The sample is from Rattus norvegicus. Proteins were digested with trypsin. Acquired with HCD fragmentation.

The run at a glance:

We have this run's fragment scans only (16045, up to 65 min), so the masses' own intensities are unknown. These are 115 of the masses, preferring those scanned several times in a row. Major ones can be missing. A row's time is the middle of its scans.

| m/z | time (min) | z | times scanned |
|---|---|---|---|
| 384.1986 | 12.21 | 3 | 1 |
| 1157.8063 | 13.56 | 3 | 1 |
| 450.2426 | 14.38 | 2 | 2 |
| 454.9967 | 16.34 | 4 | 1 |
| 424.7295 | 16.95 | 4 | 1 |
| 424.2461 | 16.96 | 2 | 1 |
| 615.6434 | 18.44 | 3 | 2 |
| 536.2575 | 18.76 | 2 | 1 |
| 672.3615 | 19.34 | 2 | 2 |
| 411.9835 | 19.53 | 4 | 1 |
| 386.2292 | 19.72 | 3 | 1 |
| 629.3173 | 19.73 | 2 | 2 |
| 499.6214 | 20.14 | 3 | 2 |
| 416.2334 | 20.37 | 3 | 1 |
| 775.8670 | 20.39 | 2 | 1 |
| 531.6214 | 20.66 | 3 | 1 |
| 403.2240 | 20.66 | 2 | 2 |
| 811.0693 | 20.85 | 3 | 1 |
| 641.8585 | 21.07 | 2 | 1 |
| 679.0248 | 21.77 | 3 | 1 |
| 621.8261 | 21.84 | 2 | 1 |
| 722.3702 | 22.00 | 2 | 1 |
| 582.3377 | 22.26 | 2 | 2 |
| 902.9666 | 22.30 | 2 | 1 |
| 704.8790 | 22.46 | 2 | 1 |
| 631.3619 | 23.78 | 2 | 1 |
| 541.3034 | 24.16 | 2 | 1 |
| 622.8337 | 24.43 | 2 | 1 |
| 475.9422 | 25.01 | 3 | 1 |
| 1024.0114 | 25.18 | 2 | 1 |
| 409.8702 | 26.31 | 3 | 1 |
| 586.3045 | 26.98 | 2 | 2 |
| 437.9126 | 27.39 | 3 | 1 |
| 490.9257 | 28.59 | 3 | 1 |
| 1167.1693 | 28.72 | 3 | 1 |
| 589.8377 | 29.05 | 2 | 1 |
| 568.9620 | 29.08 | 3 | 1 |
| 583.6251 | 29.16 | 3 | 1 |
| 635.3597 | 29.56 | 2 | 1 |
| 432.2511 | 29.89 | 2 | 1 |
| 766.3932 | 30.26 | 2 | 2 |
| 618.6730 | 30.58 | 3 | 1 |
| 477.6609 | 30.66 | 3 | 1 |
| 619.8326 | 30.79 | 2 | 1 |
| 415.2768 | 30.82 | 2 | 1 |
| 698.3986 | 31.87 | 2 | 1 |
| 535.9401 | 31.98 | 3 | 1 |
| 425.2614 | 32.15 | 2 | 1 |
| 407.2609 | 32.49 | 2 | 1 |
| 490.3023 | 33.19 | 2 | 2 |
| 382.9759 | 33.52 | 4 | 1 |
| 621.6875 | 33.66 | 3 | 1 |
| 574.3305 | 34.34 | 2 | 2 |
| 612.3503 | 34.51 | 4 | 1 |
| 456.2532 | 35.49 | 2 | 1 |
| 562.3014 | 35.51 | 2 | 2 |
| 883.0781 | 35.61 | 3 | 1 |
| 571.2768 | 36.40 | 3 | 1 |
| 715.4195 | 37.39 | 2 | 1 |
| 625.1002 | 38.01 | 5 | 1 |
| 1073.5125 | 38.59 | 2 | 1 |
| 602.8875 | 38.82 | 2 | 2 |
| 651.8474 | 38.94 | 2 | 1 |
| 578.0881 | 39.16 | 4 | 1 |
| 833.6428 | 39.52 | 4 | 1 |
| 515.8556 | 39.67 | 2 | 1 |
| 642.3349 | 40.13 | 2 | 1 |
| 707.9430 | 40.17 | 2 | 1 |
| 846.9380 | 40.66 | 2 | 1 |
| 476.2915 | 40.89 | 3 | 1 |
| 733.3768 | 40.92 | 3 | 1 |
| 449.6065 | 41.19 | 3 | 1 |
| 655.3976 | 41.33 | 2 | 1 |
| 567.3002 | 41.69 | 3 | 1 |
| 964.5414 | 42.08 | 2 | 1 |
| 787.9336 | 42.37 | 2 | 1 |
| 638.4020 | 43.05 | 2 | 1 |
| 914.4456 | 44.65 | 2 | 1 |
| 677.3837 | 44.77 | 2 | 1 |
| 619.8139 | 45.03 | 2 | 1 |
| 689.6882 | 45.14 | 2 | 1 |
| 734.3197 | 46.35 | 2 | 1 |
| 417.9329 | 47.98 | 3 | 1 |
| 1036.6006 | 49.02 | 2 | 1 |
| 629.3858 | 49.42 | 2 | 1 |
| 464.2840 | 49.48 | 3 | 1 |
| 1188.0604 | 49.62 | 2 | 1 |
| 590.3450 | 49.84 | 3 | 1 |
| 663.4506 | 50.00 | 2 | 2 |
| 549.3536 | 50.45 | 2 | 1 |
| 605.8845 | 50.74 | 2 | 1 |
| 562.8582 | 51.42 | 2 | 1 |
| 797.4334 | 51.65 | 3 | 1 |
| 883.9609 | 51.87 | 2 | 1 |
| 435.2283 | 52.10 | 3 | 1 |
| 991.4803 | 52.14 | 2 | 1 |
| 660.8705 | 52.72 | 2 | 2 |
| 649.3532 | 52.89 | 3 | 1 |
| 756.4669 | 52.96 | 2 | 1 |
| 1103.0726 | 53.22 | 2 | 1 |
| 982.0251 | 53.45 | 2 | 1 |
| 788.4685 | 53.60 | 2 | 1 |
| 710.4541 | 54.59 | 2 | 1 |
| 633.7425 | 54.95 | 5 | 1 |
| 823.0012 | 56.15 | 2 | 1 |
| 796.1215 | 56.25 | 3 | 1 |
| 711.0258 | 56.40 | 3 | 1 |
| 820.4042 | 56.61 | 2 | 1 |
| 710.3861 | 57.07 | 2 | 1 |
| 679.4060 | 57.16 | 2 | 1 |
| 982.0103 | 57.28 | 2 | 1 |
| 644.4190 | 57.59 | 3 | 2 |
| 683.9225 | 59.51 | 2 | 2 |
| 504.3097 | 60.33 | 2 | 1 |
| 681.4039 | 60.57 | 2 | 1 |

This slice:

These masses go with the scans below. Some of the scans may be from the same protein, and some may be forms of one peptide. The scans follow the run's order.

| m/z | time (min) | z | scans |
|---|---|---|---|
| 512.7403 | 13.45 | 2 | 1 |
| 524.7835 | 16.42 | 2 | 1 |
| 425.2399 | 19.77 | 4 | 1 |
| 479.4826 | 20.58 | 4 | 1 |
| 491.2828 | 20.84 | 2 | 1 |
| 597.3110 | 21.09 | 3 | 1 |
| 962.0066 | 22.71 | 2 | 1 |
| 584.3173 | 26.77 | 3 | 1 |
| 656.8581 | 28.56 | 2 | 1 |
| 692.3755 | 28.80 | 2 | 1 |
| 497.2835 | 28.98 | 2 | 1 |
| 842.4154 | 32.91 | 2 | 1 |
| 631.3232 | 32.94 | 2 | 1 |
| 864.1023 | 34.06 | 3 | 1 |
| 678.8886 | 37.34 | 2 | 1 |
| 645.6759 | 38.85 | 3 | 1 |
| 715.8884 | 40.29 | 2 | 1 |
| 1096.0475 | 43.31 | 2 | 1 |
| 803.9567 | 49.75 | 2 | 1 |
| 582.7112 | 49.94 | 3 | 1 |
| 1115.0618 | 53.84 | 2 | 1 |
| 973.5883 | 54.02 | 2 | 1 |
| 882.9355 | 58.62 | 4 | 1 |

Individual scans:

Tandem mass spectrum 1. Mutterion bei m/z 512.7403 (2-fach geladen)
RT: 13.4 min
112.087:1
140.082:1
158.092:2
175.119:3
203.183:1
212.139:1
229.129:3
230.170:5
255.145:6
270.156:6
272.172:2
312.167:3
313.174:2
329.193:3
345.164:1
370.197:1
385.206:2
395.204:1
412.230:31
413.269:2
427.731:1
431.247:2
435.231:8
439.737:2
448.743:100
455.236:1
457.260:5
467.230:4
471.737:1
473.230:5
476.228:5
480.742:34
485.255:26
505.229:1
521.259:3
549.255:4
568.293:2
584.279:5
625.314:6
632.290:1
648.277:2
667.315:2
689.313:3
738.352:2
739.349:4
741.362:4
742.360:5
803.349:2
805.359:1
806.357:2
Call: (tmt)-M(ox)GDM(ox)GPR (strong)
Explained peaks: [(112.09, "imm R-NH3"), (158.09, "y1-NH3"), (175.12, "y1"), (230.17, "intact tag"), (255.15, "y2-NH3"), (272.17, "y2"), (312.17, "y3-NH3"), (329.19, "y3"), (412.23, "y4-CH4SO"), (476.23, "y4"), (480.74, "parent-CH4SO^2+"), (485.26, "b3-CH4SO"), (521.26, "a3"), (549.26, "b3"), (584.28, "y6-CH4SO"), (632.29, "b4-CH4SO"), (648.28, "y6"), (689.31, "b5-CH4SO")]

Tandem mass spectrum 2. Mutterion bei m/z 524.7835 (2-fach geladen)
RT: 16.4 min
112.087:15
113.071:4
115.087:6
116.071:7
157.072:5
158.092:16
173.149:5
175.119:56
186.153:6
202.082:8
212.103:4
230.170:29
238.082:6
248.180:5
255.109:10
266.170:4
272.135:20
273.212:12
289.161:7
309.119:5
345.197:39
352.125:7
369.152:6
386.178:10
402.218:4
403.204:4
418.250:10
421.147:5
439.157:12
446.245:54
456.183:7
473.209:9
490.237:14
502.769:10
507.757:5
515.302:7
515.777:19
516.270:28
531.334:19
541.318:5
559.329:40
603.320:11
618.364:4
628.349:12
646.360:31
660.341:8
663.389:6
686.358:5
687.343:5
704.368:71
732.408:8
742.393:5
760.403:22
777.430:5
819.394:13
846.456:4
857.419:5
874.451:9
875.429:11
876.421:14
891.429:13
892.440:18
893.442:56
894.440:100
Call: (tmt)-DTISNNR (very strong)
Explained peaks: [(112.09, "imm R-NH3"), (158.09, "y1-NH3"), (175.12, "y1"), (202.08, "int. SN"), (230.17, "intact tag"), (272.14, "y2-NH3"), (289.16, "y2"), (345.20, "b1"), (386.18, "y3-NH3"), (403.20, "y3"), (418.25, "a2"), (446.25, "b2"), (473.21, "y4-NH3"), (490.24, "y4"), (515.78, "parent-H2O^2+"), (516.27, "parent-NH3^2+"), (531.33, "a3"), (541.32, "b3-H2O"), (559.33, "b3"), (603.32, "y5"), (618.36, "a4"), (628.35, "b4-H2O"), (646.36, "b4"), (686.36, "y6-H2O"), (687.34, "y6-NH3"), (704.37, "y6"), (732.41, "a5"), (742.39, "b5-H2O"), (760.40, "b5"), (846.46, "a6"), (857.42, "b6-NH3"), (874.45, "b6")]

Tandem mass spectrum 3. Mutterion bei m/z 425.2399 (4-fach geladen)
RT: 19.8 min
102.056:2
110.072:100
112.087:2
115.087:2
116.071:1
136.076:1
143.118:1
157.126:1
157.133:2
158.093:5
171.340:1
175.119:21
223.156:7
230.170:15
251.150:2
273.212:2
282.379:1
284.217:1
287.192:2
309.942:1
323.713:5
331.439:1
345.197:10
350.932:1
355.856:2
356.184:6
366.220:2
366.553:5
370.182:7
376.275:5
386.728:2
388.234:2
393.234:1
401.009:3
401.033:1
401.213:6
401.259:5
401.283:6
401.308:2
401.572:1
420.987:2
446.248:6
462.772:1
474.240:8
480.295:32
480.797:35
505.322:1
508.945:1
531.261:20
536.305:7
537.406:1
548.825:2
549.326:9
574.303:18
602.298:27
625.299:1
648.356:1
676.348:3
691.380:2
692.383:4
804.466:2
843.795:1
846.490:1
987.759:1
Call: (tmt)-DEGAHLAENK(tmt)R (very strong)
Explained peaks: [(102.06, "imm E"), (110.07, "imm H"), (112.09, "imm R-NH3"), (158.09, "y1-NH3"), (175.12, "y1"), (223.16, "int. HL-CO"), (230.17, "intact tag"), (251.15, "int. HL"), (323.71, "y3^2+"), (345.20, "b1"), (366.22, "y7^3+"), (370.18, "b5^2+"), (388.23, "y4^2+"), (420.99, "parent-NH3^4+"), (446.25, "a2"), (474.24, "b2"), (480.30, "y6^2+"), (480.80, "y6^2+ iso1"), (531.26, "b3"), (548.83, "y7^2+"), (574.30, "a4"), (602.30, "b4")]

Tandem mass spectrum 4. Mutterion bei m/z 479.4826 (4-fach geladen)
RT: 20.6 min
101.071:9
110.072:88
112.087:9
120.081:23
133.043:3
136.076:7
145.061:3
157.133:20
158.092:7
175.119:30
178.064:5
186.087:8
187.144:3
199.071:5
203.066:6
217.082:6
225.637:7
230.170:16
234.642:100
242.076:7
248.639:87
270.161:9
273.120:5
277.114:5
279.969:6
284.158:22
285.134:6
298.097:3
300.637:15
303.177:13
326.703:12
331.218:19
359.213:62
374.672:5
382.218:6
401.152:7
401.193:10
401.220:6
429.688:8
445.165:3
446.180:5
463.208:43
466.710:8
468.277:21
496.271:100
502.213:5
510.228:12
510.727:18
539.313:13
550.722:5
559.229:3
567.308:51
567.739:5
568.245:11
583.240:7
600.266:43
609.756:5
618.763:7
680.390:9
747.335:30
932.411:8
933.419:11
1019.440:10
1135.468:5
Call: (tmt)-EHAITN(deam)SGQFHC(cam)QR (strong)
Explained peaks: [(101.07, "imm Q"), (110.07, "imm H"), (112.09, "imm R-NH3"), (120.08, "imm F"), (133.04, "imm C(cam)"), (145.06, "int. SG"), (158.09, "y1-NH3"), (175.12, "y1"), (186.09, "int. GQ"), (199.07, "int. TN(deam)-H2O"), (203.07, "int. N(deam)S"), (217.08, "int. TN(deam)"), (230.17, "intact tag"), (248.64, "b2^2+"), (273.12, "int. SGQ"), (284.16, "b3^2+"), (285.13, "int. FH"), (298.10, "int. HC(cam)"), (300.64, "y4^2+"), (303.18, "y2"), (331.22, "a1"), (359.21, "b1"), (382.22, "b5-H2O^2+"), (429.69, "y6-NH3^2+"), (445.17, "int. FHC(cam)"), (446.18, "y3-NH3"), (463.21, "y3"), (466.71, "y7^2+"), (468.28, "a2"), (496.27, "b2"), (510.23, "y8^2+"), (539.31, "a3"), (559.23, "y9-NH3^2+"), (567.31, "b3"), (567.74, "y9^2+"), (583.24, "y4-NH3"), (600.27, "y4"), (609.76, "y10-NH3^2+"), (680.39, "b4"), (747.34, "y5"), (932.41, "y7"), (1019.44, "y8")]

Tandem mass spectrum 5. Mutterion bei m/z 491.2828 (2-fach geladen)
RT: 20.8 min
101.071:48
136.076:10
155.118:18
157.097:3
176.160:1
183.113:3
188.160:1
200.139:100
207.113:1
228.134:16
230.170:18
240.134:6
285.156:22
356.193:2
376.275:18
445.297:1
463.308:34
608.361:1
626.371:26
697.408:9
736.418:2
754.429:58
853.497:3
Call: no peptide assigned

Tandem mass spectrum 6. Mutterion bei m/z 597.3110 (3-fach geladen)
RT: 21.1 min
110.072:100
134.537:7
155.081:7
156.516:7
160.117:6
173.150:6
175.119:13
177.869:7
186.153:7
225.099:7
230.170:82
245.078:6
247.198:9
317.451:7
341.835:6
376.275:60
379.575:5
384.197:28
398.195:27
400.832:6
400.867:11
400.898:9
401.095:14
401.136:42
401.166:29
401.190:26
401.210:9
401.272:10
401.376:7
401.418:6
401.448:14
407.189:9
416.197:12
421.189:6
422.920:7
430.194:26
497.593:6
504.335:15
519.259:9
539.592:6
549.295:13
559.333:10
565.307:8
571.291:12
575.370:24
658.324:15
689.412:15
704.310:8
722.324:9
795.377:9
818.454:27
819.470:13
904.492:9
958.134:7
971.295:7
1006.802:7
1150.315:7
Call: (tmt)-M(ox)EESHLENAQK(tmt) (very strong)
Explained peaks: [(110.07, "imm H"), (230.17, "intact tag"), (376.28, "y1"), (421.19, "b5-H2O^2+"), (430.19, "b5^2+"), (504.34, "y2"), (571.29, "b3-CH4SO"), (575.37, "y3"), (658.32, "b4-CH4SO"), (689.41, "y4"), (704.31, "b4-H2O"), (722.32, "b4"), (795.38, "b5-CH4SO"), (818.45, "y5")]

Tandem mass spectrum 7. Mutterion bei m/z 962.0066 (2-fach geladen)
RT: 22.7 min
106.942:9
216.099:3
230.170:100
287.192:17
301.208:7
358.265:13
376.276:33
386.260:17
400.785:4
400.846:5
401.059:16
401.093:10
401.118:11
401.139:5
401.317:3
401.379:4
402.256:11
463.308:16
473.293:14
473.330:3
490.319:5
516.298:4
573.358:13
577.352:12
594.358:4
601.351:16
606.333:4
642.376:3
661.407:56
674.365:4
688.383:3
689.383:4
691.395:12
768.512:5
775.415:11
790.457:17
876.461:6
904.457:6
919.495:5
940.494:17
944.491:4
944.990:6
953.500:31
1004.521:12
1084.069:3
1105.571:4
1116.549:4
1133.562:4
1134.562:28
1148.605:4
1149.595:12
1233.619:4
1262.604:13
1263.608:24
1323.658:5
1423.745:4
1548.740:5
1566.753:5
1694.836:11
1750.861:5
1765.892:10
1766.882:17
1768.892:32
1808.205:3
Call: (tmt)-GVSQSSTQEEPTSK(tmt) (very strong)
Explained peaks: [(230.17, "intact tag"), (287.19, "b1"), (358.27, "a2"), (376.28, "y1"), (386.26, "b2"), (463.31, "y2"), (473.29, "b3"), (573.36, "a4"), (601.35, "b4"), (661.41, "y4"), (688.38, "b5"), (775.42, "b6"), (790.46, "y5"), (876.46, "b7"), (919.50, "y6"), (953.50, "parent-NH3^2+"), (1004.52, "b8"), (1105.57, "a9"), (1133.56, "b9"), (1148.61, "y8"), (1262.60, "b10")]

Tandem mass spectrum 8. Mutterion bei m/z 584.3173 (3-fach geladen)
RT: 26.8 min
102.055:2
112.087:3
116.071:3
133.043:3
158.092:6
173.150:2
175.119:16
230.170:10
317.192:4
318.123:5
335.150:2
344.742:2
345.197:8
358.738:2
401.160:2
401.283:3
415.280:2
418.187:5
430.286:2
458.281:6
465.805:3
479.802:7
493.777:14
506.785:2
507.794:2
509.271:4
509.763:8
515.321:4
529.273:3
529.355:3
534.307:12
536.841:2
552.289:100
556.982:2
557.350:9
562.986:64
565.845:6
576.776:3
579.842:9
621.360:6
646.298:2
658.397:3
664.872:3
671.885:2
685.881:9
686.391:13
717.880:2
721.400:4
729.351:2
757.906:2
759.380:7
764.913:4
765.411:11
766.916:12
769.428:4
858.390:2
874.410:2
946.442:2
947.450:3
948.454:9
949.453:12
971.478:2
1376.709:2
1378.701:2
Call: (tmt)-EK(tmt)LEAEM(ox)EAAR (strong)
Explained peaks: [(102.06, "imm E"), (112.09, "imm R-NH3"), (158.09, "y1-NH3"), (175.12, "y1"), (230.17, "intact tag"), (317.19, "y3"), (358.74, "b2^2+"), (415.28, "b3^2+"), (479.80, "b4^2+"), (515.32, "b5^2+"), (529.27, "y5-CH4SO"), (562.99, "parent-CH4SO^3+"), (579.84, "b6^2+"), (717.88, "b8^2+"), (729.35, "y7-CH4SO"), (858.39, "y8-CH4SO"), (971.48, "y9-CH4SO")]

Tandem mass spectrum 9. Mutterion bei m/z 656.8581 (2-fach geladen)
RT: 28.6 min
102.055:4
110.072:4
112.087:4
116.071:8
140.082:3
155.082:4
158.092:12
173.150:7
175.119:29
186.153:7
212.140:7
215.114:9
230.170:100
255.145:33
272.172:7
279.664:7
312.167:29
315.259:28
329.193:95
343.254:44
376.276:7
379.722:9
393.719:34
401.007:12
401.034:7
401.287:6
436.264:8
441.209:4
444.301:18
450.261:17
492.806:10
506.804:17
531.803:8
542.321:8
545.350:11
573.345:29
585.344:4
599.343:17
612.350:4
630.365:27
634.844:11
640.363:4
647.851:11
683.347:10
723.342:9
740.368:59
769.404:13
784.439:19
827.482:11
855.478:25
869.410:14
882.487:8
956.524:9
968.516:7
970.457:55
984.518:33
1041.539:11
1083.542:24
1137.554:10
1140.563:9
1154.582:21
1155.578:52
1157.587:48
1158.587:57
Call: (tmt)-LTEGPGAEGPR (very strong)
Explained peaks: [(102.06, "imm E"), (112.09, "imm R-NH3"), (155.08, "int. GP"), (158.09, "y1-NH3"), (175.12, "y1"), (230.17, "intact tag"), (255.15, "y2-NH3"), (272.17, "y2"), (312.17, "y3-NH3"), (315.26, "a1"), (329.19, "y3"), (343.25, "b1"), (441.21, "y4-NH3"), (444.30, "b2"), (545.35, "a3"), (573.35, "b3"), (612.35, "b4-H2O"), (630.37, "b4"), (647.85, "parent-H2O^2+"), (683.35, "y7"), (723.34, "y8-NH3"), (740.37, "y8"), (784.44, "b6"), (827.48, "a7"), (855.48, "b7"), (869.41, "y9"), (956.52, "a8"), (970.46, "y10"), (984.52, "b8"), (1041.54, "b9")]

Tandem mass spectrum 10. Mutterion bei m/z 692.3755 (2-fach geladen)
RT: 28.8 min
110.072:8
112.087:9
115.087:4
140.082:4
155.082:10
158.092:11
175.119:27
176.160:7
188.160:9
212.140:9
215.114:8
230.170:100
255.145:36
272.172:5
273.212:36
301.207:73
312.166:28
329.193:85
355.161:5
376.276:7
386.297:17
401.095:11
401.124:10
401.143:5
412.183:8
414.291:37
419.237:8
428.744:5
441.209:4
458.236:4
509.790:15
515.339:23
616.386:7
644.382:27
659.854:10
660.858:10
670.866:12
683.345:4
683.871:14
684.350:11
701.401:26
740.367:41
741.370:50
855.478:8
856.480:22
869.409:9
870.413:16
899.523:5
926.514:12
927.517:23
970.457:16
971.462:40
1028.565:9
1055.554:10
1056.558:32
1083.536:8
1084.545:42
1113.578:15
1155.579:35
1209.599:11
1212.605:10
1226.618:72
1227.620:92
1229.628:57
Against scan 9, this peptide measures about 71.03 Da heavier. Recurring here: that scan's y1, y2, y3, y7, y8, y9 and y10. Moved by the same mass: scan 9's b1 to 414.29 (b2 here), b2 to 515.34 (b3 here), b3 to 644.38 (b4 here), b4 to 701.40 (b5 here), b6 to 855.48 (b7 here).
Call: (tmt)-ALTEGPGAEGPR (very strong)
Explained peaks: [(112.09, "imm R-NH3"), (155.08, "int. GP"), (158.09, "y1-NH3"), (175.12, "y1"), (230.17, "intact tag"), (255.15, "y2-NH3"), (272.17, "y2"), (273.21, "a1"), (301.21, "b1"), (312.17, "y3-NH3"), (329.19, "y3"), (355.16, "int. PGAE"), (386.30, "a2"), (412.18, "int. PGAEG"), (414.29, "b2"), (441.21, "y4-NH3"), (458.24, "y4"), (515.34, "b3"), (616.39, "a4"), (644.38, "b4"), (683.35, "y7"), (701.40, "b5"), (740.37, "y8"), (855.48, "b7"), (869.41, "y9"), (926.51, "b8"), (970.46, "y10"), (1055.55, "b9"), (1083.54, "y11")]

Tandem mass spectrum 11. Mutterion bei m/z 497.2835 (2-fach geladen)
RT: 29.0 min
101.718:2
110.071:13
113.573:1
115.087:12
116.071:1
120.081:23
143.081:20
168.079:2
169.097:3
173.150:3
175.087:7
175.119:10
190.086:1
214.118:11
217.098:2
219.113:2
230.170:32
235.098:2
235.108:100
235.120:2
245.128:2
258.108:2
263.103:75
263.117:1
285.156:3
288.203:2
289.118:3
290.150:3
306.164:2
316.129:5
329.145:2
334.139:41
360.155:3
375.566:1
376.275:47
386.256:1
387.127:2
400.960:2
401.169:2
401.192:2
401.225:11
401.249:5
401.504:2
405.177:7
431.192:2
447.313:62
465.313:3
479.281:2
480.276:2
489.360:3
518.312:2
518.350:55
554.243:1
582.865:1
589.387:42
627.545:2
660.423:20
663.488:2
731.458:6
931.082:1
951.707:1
Call: DFAAAAAK(tmt) (very strong)
Explained peaks: [(115.09, "int. AA-CO"), (120.08, "imm F"), (143.08, "int. AA"), (214.12, "int. AAA"), (219.11, "int. FA"), (230.17, "intact tag"), (235.11, "a2"), (263.10, "b2"), (285.16, "int. AAAA"), (290.15, "int. FAA"), (316.13, "b3-H2O"), (334.14, "b3"), (376.28, "y1"), (405.18, "b4"), (447.31, "y2"), (518.35, "y3"), (589.39, "y4"), (660.42, "y5"), (731.46, "y6")]

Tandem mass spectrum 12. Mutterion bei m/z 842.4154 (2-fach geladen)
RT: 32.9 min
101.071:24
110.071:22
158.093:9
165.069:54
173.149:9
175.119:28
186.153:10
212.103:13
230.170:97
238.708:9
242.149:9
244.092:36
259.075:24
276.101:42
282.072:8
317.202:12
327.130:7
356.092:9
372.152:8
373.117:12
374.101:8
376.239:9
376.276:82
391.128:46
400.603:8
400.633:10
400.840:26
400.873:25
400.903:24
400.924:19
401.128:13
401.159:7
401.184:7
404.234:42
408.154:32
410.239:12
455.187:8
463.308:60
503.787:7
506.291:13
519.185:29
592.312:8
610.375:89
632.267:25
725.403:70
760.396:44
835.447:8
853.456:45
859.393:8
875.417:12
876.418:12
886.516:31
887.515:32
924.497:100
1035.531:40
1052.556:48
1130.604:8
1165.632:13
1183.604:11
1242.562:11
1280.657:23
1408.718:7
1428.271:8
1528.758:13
Call: M(ox)QDQLQAQDFSK(tmt) (very strong)
Explained peaks: [(101.07, "imm Q"), (212.10, "b2-CH4SO"), (230.17, "intact tag"), (242.15, "int. QL"), (244.09, "int. QD"), (259.08, "b2-NH3"), (276.10, "b2"), (327.13, "b3-CH4SO"), (372.15, "int. QDQ"), (373.12, "b3-H2O"), (374.10, "b3-NH3"), (376.28, "y1"), (391.13, "b3"), (455.19, "b4-CH4SO"), (463.31, "y2"), (519.19, "b4"), (610.38, "y3"), (632.27, "b5"), (725.40, "y4"), (835.45, "y5-H2O"), (853.46, "y5"), (924.50, "y6"), (1035.53, "y7-NH3"), (1052.56, "y7"), (1165.63, "y8"), (1408.72, "y10")]

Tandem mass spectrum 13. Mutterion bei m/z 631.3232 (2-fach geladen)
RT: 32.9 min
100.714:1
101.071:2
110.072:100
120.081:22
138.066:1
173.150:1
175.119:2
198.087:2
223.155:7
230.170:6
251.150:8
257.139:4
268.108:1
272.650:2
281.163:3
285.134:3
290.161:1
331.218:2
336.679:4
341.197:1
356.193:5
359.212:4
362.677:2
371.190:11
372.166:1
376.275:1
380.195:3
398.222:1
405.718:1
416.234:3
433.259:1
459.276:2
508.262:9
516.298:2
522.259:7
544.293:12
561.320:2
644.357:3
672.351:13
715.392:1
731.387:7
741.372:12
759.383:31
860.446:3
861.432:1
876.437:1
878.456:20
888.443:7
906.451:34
Call: (tmt)-EGQQSFHLS (very strong)
Explained peaks: [(101.07, "imm Q"), (110.07, "imm H"), (120.08, "imm F"), (223.16, "int. HL-CO"), (230.17, "intact tag"), (251.15, "int. HL"), (257.14, "int. FH-CO"), (285.13, "int. FH"), (331.22, "a1"), (356.19, "y3"), (359.21, "b1"), (372.17, "int. SFH"), (398.22, "b2-H2O"), (416.23, "b2"), (516.30, "a3"), (522.26, "b7^2+"), (544.29, "b3"), (644.36, "a4"), (672.35, "b4"), (731.39, "a5"), (741.37, "b5-H2O"), (759.38, "b5"), (878.46, "a6"), (888.44, "b6-H2O"), (906.45, "b6")]

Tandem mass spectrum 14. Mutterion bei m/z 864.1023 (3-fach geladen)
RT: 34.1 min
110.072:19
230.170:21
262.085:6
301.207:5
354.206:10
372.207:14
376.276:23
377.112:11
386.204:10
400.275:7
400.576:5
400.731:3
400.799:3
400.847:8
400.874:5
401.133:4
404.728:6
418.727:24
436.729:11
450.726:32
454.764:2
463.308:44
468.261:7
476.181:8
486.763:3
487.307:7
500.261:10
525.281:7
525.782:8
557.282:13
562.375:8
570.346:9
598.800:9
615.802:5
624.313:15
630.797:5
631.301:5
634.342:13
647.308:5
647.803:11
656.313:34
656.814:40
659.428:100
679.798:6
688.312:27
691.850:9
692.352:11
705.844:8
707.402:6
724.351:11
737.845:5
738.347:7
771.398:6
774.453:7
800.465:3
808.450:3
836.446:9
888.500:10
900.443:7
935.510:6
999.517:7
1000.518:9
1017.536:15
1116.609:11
Call: (tmt)-AVSM(ox)HEVNM(ox)DVVENDPVSK(tmt) (very strong)
Explained peaks: [(110.07, "imm H"), (230.17, "intact tag"), (262.09, "int. NM(ox)"), (301.21, "b1"), (376.28, "y1"), (377.11, "int. NM(ox)D"), (386.20, "b5^2+"), (400.28, "b2"), (450.73, "b6^2+"), (463.31, "y2"), (476.18, "int. VNM(ox)D"), (487.31, "b3"), (500.26, "b7^2+"), (557.28, "b8^2+"), (562.38, "y3"), (570.35, "b4-CH4SO"), (630.80, "b9^2+"), (631.30, "b9^2+ iso1"), (634.34, "b4"), (659.43, "y4"), (679.80, "b10-NH3^2+"), (688.31, "b10^2+"), (707.40, "b5-CH4SO"), (737.85, "b11^2+"), (738.35, "b11^2+ iso1"), (771.40, "b5"), (774.45, "y5"), (836.45, "b6-CH4SO"), (888.50, "y6"), (900.44, "b6"), (935.51, "b7-CH4SO"), (999.52, "b7"), (1000.52, "y7-NH3"), (1017.54, "y7"), (1116.61, "y8")]

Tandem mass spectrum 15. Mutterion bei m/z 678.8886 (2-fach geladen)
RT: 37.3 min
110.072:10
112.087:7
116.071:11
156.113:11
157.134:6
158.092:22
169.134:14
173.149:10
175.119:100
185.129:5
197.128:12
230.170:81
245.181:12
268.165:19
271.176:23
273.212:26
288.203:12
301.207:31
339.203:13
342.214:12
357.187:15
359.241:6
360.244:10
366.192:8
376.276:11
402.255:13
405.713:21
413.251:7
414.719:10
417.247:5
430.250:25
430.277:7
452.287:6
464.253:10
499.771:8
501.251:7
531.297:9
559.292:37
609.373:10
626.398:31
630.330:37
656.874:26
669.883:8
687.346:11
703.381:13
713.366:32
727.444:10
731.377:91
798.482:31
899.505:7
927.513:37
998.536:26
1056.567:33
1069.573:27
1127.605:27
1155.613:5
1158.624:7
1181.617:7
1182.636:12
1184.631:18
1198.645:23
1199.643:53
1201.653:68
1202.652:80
Call: (tmt)-AEEATPVAALR (very strong)
Explained peaks: [(112.09, "imm R-NH3"), (157.13, "int. AL-CO"), (158.09, "y1-NH3"), (169.13, "int. PV-CO"), (175.12, "y1"), (185.13, "int. AL"), (197.13, "int. PV"), (230.17, "intact tag"), (268.17, "int. PVA"), (271.18, "y2-NH3"), (273.21, "a1"), (288.20, "y2"), (301.21, "b1"), (339.20, "int. PVAA"), (342.21, "y3-NH3"), (359.24, "y3"), (402.26, "a2"), (413.25, "y4-NH3"), (430.25, "b2"), (430.28, "y4"), (452.29, "int. PVAAL"), (531.30, "a3"), (559.29, "b3"), (609.37, "y6-NH3"), (626.40, "y6"), (630.33, "b4"), (669.88, "parent-H2O^2+"), (703.38, "a5"), (713.37, "b5-H2O"), (727.44, "y7"), (731.38, "b5"), (798.48, "y8"), (998.54, "b8"), (1056.57, "y10"), (1069.57, "b9")]

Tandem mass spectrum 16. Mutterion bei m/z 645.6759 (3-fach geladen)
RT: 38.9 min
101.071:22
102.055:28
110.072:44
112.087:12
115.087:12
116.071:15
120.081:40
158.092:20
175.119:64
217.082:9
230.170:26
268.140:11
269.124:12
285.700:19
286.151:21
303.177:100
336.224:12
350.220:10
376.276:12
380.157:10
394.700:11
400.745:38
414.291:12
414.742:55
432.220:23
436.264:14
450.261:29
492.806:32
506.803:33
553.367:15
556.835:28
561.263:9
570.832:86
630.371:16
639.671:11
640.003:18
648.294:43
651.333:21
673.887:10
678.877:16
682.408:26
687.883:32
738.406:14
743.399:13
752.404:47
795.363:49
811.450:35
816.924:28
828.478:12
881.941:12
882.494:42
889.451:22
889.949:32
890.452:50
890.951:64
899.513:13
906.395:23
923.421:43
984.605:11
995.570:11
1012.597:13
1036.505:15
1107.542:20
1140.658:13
Call: (tmt)-ALREEAIQFSEEQR (very strong)
Explained peaks: [(101.07, "imm Q"), (102.06, "imm E"), (112.09, "imm R-NH3"), (120.08, "imm F"), (158.09, "y1-NH3"), (175.12, "y1"), (217.08, "int. SE"), (230.17, "intact tag"), (285.70, "b3^2+"), (286.15, "y2-NH3"), (303.18, "y2"), (350.22, "b4^2+"), (414.29, "b2"), (414.74, "b5^2+"), (432.22, "y3"), (450.26, "b6^2+"), (506.80, "b7^2+"), (553.37, "b3-NH3"), (561.26, "y4"), (570.83, "b8^2+"), (639.67, "parent-H2O^3+"), (640.00, "parent-NH3^3+"), (648.29, "y5"), (678.88, "b10-H2O^2+"), (682.41, "b4-NH3"), (687.88, "b10^2+"), (743.40, "b11-H2O^2+"), (752.40, "b11^2+"), (795.36, "y6"), (811.45, "b5-NH3"), (816.92, "b12^2+"), (828.48, "b5"), (882.49, "b6-NH3"), (899.51, "b6"), (906.40, "y7-NH3"), (923.42, "y7"), (984.61, "a7"), (995.57, "b7-NH3"), (1012.60, "b7"), (1036.51, "y8"), (1107.54, "y9"), (1140.66, "b8")]

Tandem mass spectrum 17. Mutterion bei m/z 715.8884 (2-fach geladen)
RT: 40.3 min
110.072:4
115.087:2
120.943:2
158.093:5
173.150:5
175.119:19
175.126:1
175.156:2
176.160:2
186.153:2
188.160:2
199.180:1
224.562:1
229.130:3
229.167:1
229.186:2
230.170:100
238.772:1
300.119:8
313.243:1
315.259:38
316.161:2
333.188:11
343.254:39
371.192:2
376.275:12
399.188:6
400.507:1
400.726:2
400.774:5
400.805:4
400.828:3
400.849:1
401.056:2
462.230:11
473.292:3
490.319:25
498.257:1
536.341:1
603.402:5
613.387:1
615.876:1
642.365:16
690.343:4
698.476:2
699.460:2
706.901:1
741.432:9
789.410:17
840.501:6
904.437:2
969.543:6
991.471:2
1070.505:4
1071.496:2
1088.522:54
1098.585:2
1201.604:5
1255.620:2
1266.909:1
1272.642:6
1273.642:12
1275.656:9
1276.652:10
Call: (tmt)-LPSDVVEESAR (very strong)
Explained peaks: [(158.09, "y1-NH3"), (175.12, "y1"), (229.13, "y2-NH3"), (230.17, "intact tag"), (300.12, "int. PSD"), (315.26, "a1"), (316.16, "y3-NH3"), (333.19, "y3"), (343.25, "b1"), (399.19, "int. PSDV"), (462.23, "y4"), (498.26, "int. PSDVV"), (642.37, "b4"), (690.34, "y6"), (741.43, "b5"), (789.41, "y7"), (840.50, "b6"), (904.44, "y8"), (969.54, "b7"), (991.47, "y9"), (1070.51, "y10-H2O"), (1071.50, "y10-NH3"), (1088.52, "y10"), (1098.59, "b8")]

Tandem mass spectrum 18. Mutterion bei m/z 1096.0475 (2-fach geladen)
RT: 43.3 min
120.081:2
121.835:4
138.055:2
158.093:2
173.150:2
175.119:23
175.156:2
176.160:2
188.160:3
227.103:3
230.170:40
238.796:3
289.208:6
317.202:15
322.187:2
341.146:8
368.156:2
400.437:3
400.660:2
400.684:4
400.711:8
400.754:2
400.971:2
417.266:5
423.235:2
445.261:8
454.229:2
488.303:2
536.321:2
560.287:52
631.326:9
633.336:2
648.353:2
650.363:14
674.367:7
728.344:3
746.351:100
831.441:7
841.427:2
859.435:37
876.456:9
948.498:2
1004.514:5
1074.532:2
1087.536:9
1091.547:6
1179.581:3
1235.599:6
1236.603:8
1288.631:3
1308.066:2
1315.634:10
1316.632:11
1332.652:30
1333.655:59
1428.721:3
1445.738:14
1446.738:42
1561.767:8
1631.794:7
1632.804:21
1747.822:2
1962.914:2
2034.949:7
Call: (tmt)-SQDADLPGSSGAPENLTFR (very strong)
Explained peaks: [(120.08, "imm F"), (158.09, "y1-NH3"), (175.12, "y1"), (227.10, "int. PE"), (230.17, "intact tag"), (289.21, "a1"), (317.20, "b1"), (322.19, "y2"), (341.15, "int. PEN"), (417.27, "a2"), (423.24, "y3"), (445.26, "b2"), (454.23, "int. PENL"), (536.32, "y4"), (560.29, "b3"), (631.33, "b4"), (633.34, "y5-NH3"), (650.36, "y5"), (728.34, "b5-H2O"), (746.35, "b5"), (831.44, "a6"), (841.43, "b6-H2O"), (859.44, "b6"), (876.46, "y7"), (1004.51, "y9"), (1087.54, "parent-NH3^2+"), (1091.55, "y10"), (1235.60, "y12"), (1236.60, "y12 iso1"), (1315.63, "b12"), (1316.63, "b12 iso1"), (1332.65, "y13"), (1428.72, "y14-NH3"), (1445.74, "y14"), (1631.79, "y16")]

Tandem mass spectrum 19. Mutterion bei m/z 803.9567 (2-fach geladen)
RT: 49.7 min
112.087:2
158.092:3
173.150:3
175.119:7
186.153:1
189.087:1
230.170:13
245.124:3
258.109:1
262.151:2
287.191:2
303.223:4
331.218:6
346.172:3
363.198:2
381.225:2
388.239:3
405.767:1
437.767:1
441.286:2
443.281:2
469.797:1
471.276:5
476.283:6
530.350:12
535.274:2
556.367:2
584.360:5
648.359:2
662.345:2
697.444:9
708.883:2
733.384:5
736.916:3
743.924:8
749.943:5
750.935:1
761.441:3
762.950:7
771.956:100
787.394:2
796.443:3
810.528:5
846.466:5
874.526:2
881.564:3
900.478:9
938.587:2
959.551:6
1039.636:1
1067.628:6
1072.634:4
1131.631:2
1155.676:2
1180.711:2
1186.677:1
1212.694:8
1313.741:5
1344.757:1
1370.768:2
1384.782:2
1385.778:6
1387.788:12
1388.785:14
Call: (tmt)-TGM(ox)ILLAGEITSR (very strong)
Explained peaks: [(112.09, "imm R-NH3"), (158.09, "y1-NH3"), (175.12, "y1"), (230.17, "intact tag"), (245.12, "y2-NH3"), (258.11, "int. AGE"), (262.15, "y2"), (303.22, "a1"), (331.22, "b1"), (346.17, "y3-NH3"), (363.20, "y3"), (388.24, "b2"), (471.28, "y9-H2O^2+"), (476.28, "y4"), (535.27, "b3"), (584.36, "b4-CH4SO"), (648.36, "b4"), (662.35, "y6"), (697.44, "b5-CH4SO"), (733.38, "y7"), (761.44, "b5"), (771.96, "parent-CH4SO^2+"), (810.53, "b6-CH4SO"), (846.47, "y8"), (874.53, "b6"), (881.56, "b7-CH4SO"), (938.59, "b8-CH4SO"), (959.55, "y9"), (1067.63, "b9-CH4SO"), (1072.63, "y10"), (1131.63, "b9"), (1155.68, "y11-CH4SO"), (1180.71, "b10-CH4SO"), (1212.69, "y12-CH4SO")]

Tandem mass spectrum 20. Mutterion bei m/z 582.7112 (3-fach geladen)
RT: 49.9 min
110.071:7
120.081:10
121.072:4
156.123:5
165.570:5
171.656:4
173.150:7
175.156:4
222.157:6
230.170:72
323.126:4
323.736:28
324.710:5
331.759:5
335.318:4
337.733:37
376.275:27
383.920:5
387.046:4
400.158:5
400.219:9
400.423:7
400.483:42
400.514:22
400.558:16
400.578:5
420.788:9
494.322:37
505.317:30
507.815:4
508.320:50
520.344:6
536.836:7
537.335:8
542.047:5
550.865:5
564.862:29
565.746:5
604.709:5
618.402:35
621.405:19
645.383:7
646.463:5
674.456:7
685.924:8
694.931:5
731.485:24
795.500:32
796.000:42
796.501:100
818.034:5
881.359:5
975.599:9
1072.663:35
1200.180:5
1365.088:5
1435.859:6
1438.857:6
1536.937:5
Call: (tmt)-SK(tmt)PPFLLEK(tmt) (very strong)
Explained peaks: [(120.08, "imm F"), (230.17, "intact tag"), (337.73, "b2^2+"), (376.28, "y1"), (505.32, "y2"), (508.32, "b5^2+"), (536.84, "y7^2+"), (537.34, "y7^2+ iso1"), (564.86, "b6^2+"), (618.40, "y3"), (621.41, "b7^2+"), (646.46, "a2"), (674.46, "b2"), (685.92, "b8^2+"), (731.49, "y4"), (975.60, "y6"), (1072.66, "y7")]

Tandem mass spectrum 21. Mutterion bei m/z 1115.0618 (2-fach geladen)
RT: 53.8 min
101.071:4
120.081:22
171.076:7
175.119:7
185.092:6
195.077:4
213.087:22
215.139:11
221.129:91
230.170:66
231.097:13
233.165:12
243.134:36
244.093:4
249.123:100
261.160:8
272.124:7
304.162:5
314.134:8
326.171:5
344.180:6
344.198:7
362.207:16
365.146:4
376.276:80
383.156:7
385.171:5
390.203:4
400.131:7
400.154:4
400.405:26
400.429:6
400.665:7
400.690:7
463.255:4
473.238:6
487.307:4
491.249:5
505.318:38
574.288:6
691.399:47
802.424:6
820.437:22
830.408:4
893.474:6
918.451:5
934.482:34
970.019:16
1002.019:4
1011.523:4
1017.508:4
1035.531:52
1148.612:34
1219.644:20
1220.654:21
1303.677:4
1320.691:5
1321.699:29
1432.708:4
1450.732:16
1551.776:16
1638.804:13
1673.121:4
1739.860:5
Call: TFLETSTETALTNEWEK(tmt) (very strong)
Explained peaks: [(120.08, "imm F"), (213.09, "int. ET-H2O"), (215.14, "int. LT"), (221.13, "a2"), (230.17, "intact tag"), (231.10, "int. ET"), (233.17, "int. FL-CO"), (243.13, "int. LE"), (244.09, "int. NE"), (249.12, "b2"), (261.16, "int. FL"), (326.17, "int. LET-H2O"), (344.18, "int. LET"), (344.20, "b3-H2O"), (362.21, "b3"), (376.28, "y1"), (390.20, "int. FLE"), (463.26, "a4"), (473.24, "b4-H2O"), (487.31, "y2-H2O"), (491.25, "b4"), (505.32, "y2"), (574.29, "b5-H2O"), (691.40, "y3"), (802.42, "y4-H2O"), (820.44, "y4"), (934.48, "y5"), (1035.53, "y6"), (1148.61, "y7"), (1219.64, "y8"), (1220.65, "y8 iso1"), (1303.68, "y9-NH3"), (1320.69, "y9"), (1432.71, "y10-NH3")]

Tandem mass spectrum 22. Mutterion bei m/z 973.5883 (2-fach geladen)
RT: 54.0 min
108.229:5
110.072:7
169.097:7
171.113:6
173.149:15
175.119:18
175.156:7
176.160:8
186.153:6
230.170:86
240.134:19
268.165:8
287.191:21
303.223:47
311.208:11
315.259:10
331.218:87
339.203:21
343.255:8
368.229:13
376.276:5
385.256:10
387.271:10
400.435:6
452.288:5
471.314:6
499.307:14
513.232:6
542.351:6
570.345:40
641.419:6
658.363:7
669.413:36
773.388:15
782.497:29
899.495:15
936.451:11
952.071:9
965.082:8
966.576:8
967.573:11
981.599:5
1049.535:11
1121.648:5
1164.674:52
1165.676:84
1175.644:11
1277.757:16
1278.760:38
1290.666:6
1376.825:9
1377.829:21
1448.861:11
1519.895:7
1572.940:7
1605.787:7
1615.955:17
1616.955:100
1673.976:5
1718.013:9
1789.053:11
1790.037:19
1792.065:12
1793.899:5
Call: (tmt)-TPAAVLPTPVAVSQPIR (very strong)
Explained peaks: [(175.12, "y1"), (230.17, "intact tag"), (240.13, "int. PAA"), (268.17, "int. PVA"), (303.22, "a1"), (331.22, "b1"), (339.20, "int. QPI"), (368.23, "y3-NH3"), (385.26, "y3"), (452.29, "int. PAAVL"), (471.31, "a3"), (499.31, "b3"), (542.35, "a4"), (570.35, "b4"), (641.42, "a5"), (669.41, "b5"), (782.50, "b6"), (966.58, "y9"), (1164.67, "y11"), (1277.76, "y12"), (1376.83, "y13"), (1615.96, "y16")]

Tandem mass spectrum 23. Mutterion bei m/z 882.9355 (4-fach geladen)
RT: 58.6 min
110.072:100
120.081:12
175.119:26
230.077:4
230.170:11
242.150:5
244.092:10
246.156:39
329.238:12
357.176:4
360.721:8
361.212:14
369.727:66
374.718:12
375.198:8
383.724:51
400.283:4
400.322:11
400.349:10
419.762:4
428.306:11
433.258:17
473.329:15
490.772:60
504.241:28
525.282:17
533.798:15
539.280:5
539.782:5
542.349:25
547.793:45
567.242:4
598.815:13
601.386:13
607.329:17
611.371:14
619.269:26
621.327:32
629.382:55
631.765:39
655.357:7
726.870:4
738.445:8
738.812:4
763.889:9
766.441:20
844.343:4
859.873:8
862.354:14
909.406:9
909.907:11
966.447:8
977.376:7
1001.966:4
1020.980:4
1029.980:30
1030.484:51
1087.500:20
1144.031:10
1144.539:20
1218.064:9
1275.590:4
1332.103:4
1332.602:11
Call: (tmt)-VVNSHVDNFLDGALVLEVDERDQDDEEAR with an M+1 precursor (very strong)
Explained peaks: [(110.07, "imm H"), (120.08, "imm F"), (175.12, "y1"), (230.08, "int. DN"), (230.17, "intact tag"), (242.15, "int. GAL"), (244.09, "int. DQ"), (246.16, "y2"), (329.24, "b1"), (357.18, "int. LDGA"), (374.72, "b5-H2O^2+"), (375.20, "y3"), (383.72, "b5^2+"), (428.31, "b2"), (433.26, "b6^2+"), (490.77, "b7^2+"), (504.24, "y4"), (539.28, "b8-NH3^2+"), (539.78, "b8-NH3^2+ iso1"), (542.35, "b3"), (547.79, "b8^2+"), (567.24, "y9^2+"), (601.39, "a4"), (611.37, "b4-H2O"), (619.27, "y5"), (621.33, "b9^2+"), (629.38, "b4"), (631.77, "y10^2+"), (726.87, "b11-NH3^2+"), (738.45, "a5"), (738.81, "y12^2+"), (763.89, "b12^2+"), (766.44, "b5"), (844.34, "y7-H2O"), (859.87, "y14^2+"), (862.35, "y7"), (909.41, "y15^2+"), (909.91, "y15^2+ iso1"), (977.38, "y8"), (1020.98, "y18-H2O^2+"), (1029.98, "y18^2+"), (1030.48, "y18^2+ iso1"), (1087.50, "y19^2+"), (1144.03, "y20^2+"), (1144.54, "y20^2+ iso1"), (1332.10, "y23^2+"), (1332.60, "y23^2+ iso1")]

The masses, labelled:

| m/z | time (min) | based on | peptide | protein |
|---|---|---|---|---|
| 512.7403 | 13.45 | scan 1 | (tmt)-M(ox)GDM(ox)GPR | Pspc1 |
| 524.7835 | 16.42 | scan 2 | (tmt)-DTISNNR | Trip12 |
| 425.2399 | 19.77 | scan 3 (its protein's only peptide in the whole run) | (tmt)-DEGAHLAENK(tmt)R | Ttc33 (rests on one peptide) |
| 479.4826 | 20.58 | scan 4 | (tmt)-EHAITN(deam)SGQFHC(cam)QR | Nckap1l |
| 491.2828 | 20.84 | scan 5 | unassigned | - |
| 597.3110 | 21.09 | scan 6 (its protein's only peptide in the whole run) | (tmt)-M(ox)EESHLENAQK(tmt) | Fmn1 (rests on one peptide) |
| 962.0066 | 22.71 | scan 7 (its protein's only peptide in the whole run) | (tmt)-GVSQSSTQEEPTSK(tmt) | Pre-mRNA-splicing factor CWC22 homolog (A0ABK0LKE9) (rests on one peptide) |
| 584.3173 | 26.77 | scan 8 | (tmt)-EK(tmt)LEAEM(ox)EAAR | Pspc1 |
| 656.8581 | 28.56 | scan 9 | (tmt)-LTEGPGAEGPR | Trim28 |
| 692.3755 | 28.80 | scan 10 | (tmt)-ALTEGPGAEGPR | Trim28 |
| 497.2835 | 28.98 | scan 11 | DFAAAAAK(tmt) | Epb41l3 |
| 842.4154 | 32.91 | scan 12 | M(ox)QDQLQAQDFSK(tmt) | Ehd3 |
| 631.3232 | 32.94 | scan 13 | (tmt)-EGQQSFHLS | Trip12 |
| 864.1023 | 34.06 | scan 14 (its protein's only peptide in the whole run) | (tmt)-AVSM(ox)HEVNM(ox)DVVENDPVSK(tmt) | Slc8a1 (rests on one peptide) |
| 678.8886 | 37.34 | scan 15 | (tmt)-AEEATPVAALR | Epb41l3 |
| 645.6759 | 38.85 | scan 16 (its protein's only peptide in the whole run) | (tmt)-ALREEAIQFSEEQR | Xrcc5 (rests on one peptide) |
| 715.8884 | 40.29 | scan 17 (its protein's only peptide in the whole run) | (tmt)-LPSDVVEESAR | A2m (rests on one peptide) |
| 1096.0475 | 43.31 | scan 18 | (tmt)-SQDADLPGSSGAPENLTFR | Afdn |
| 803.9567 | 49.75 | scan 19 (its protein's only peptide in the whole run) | (tmt)-TGM(ox)ILLAGEITSR | Mat2a (rests on one peptide) |
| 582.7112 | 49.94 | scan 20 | (tmt)-SK(tmt)PPFLLEK(tmt) | Nckap1l |
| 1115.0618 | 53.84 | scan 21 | TFLETSTETALTNEWEK(tmt) | Epb41l3 |
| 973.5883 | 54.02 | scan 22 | (tmt)-TPAAVLPTPVAVSQPIR | Afdn |
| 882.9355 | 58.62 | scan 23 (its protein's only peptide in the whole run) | (tmt)-VVNSHVDNFLDGALVLEVDERDQDDEEAR with an M+1 precursor | Slc8a1 (rests on one peptide) |

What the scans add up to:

- Scans 1 and 8: 2 peptides of Paraspeckle component 1 (Pspc1, Q4KLH4). These scans cover residues 301-311 and 392-398 of its 522 residues.
- Scans 2 and 13: 2 peptides of E3 ubiquitin-protein ligase TRIP12 (Trip12, F1LP64). These scans cover residues 1113-1119 and 2017-2025 of its 2025 residues.
- Scans 4 and 20: 2 peptides of NCK associated protein 1 like (Nckap1l, A0ABK0L3V1). These scans cover residues 41-49 and 327-340 of its 1172 residues.
- Scans 9 and 10: 2 peptides of Transcription intermediary factor 1-beta (Trim28, O08629). These scans cover residues 581-592 of its 835 residues.
- Scans 11, 15 and 21: 3 peptides of Erythrocyte membrane protein band 4.1-like 3 (Epb41l3, A0A8I5Y1G9). These scans cover residues 71-78, 509-519 and 585-601 of its 892 residues.
- Scans 14 and 23: 2 peptides of Sodium/calcium exchanger 1 (Slc8a1, Q01728). These scans cover residues 292-320 and 387-405 of its 971 residues.
- Scans 18 and 22: 2 peptides of Afadin (Afdn, O35889). These scans cover residues 1352-1368 and 1779-1797 of its 1829 residues.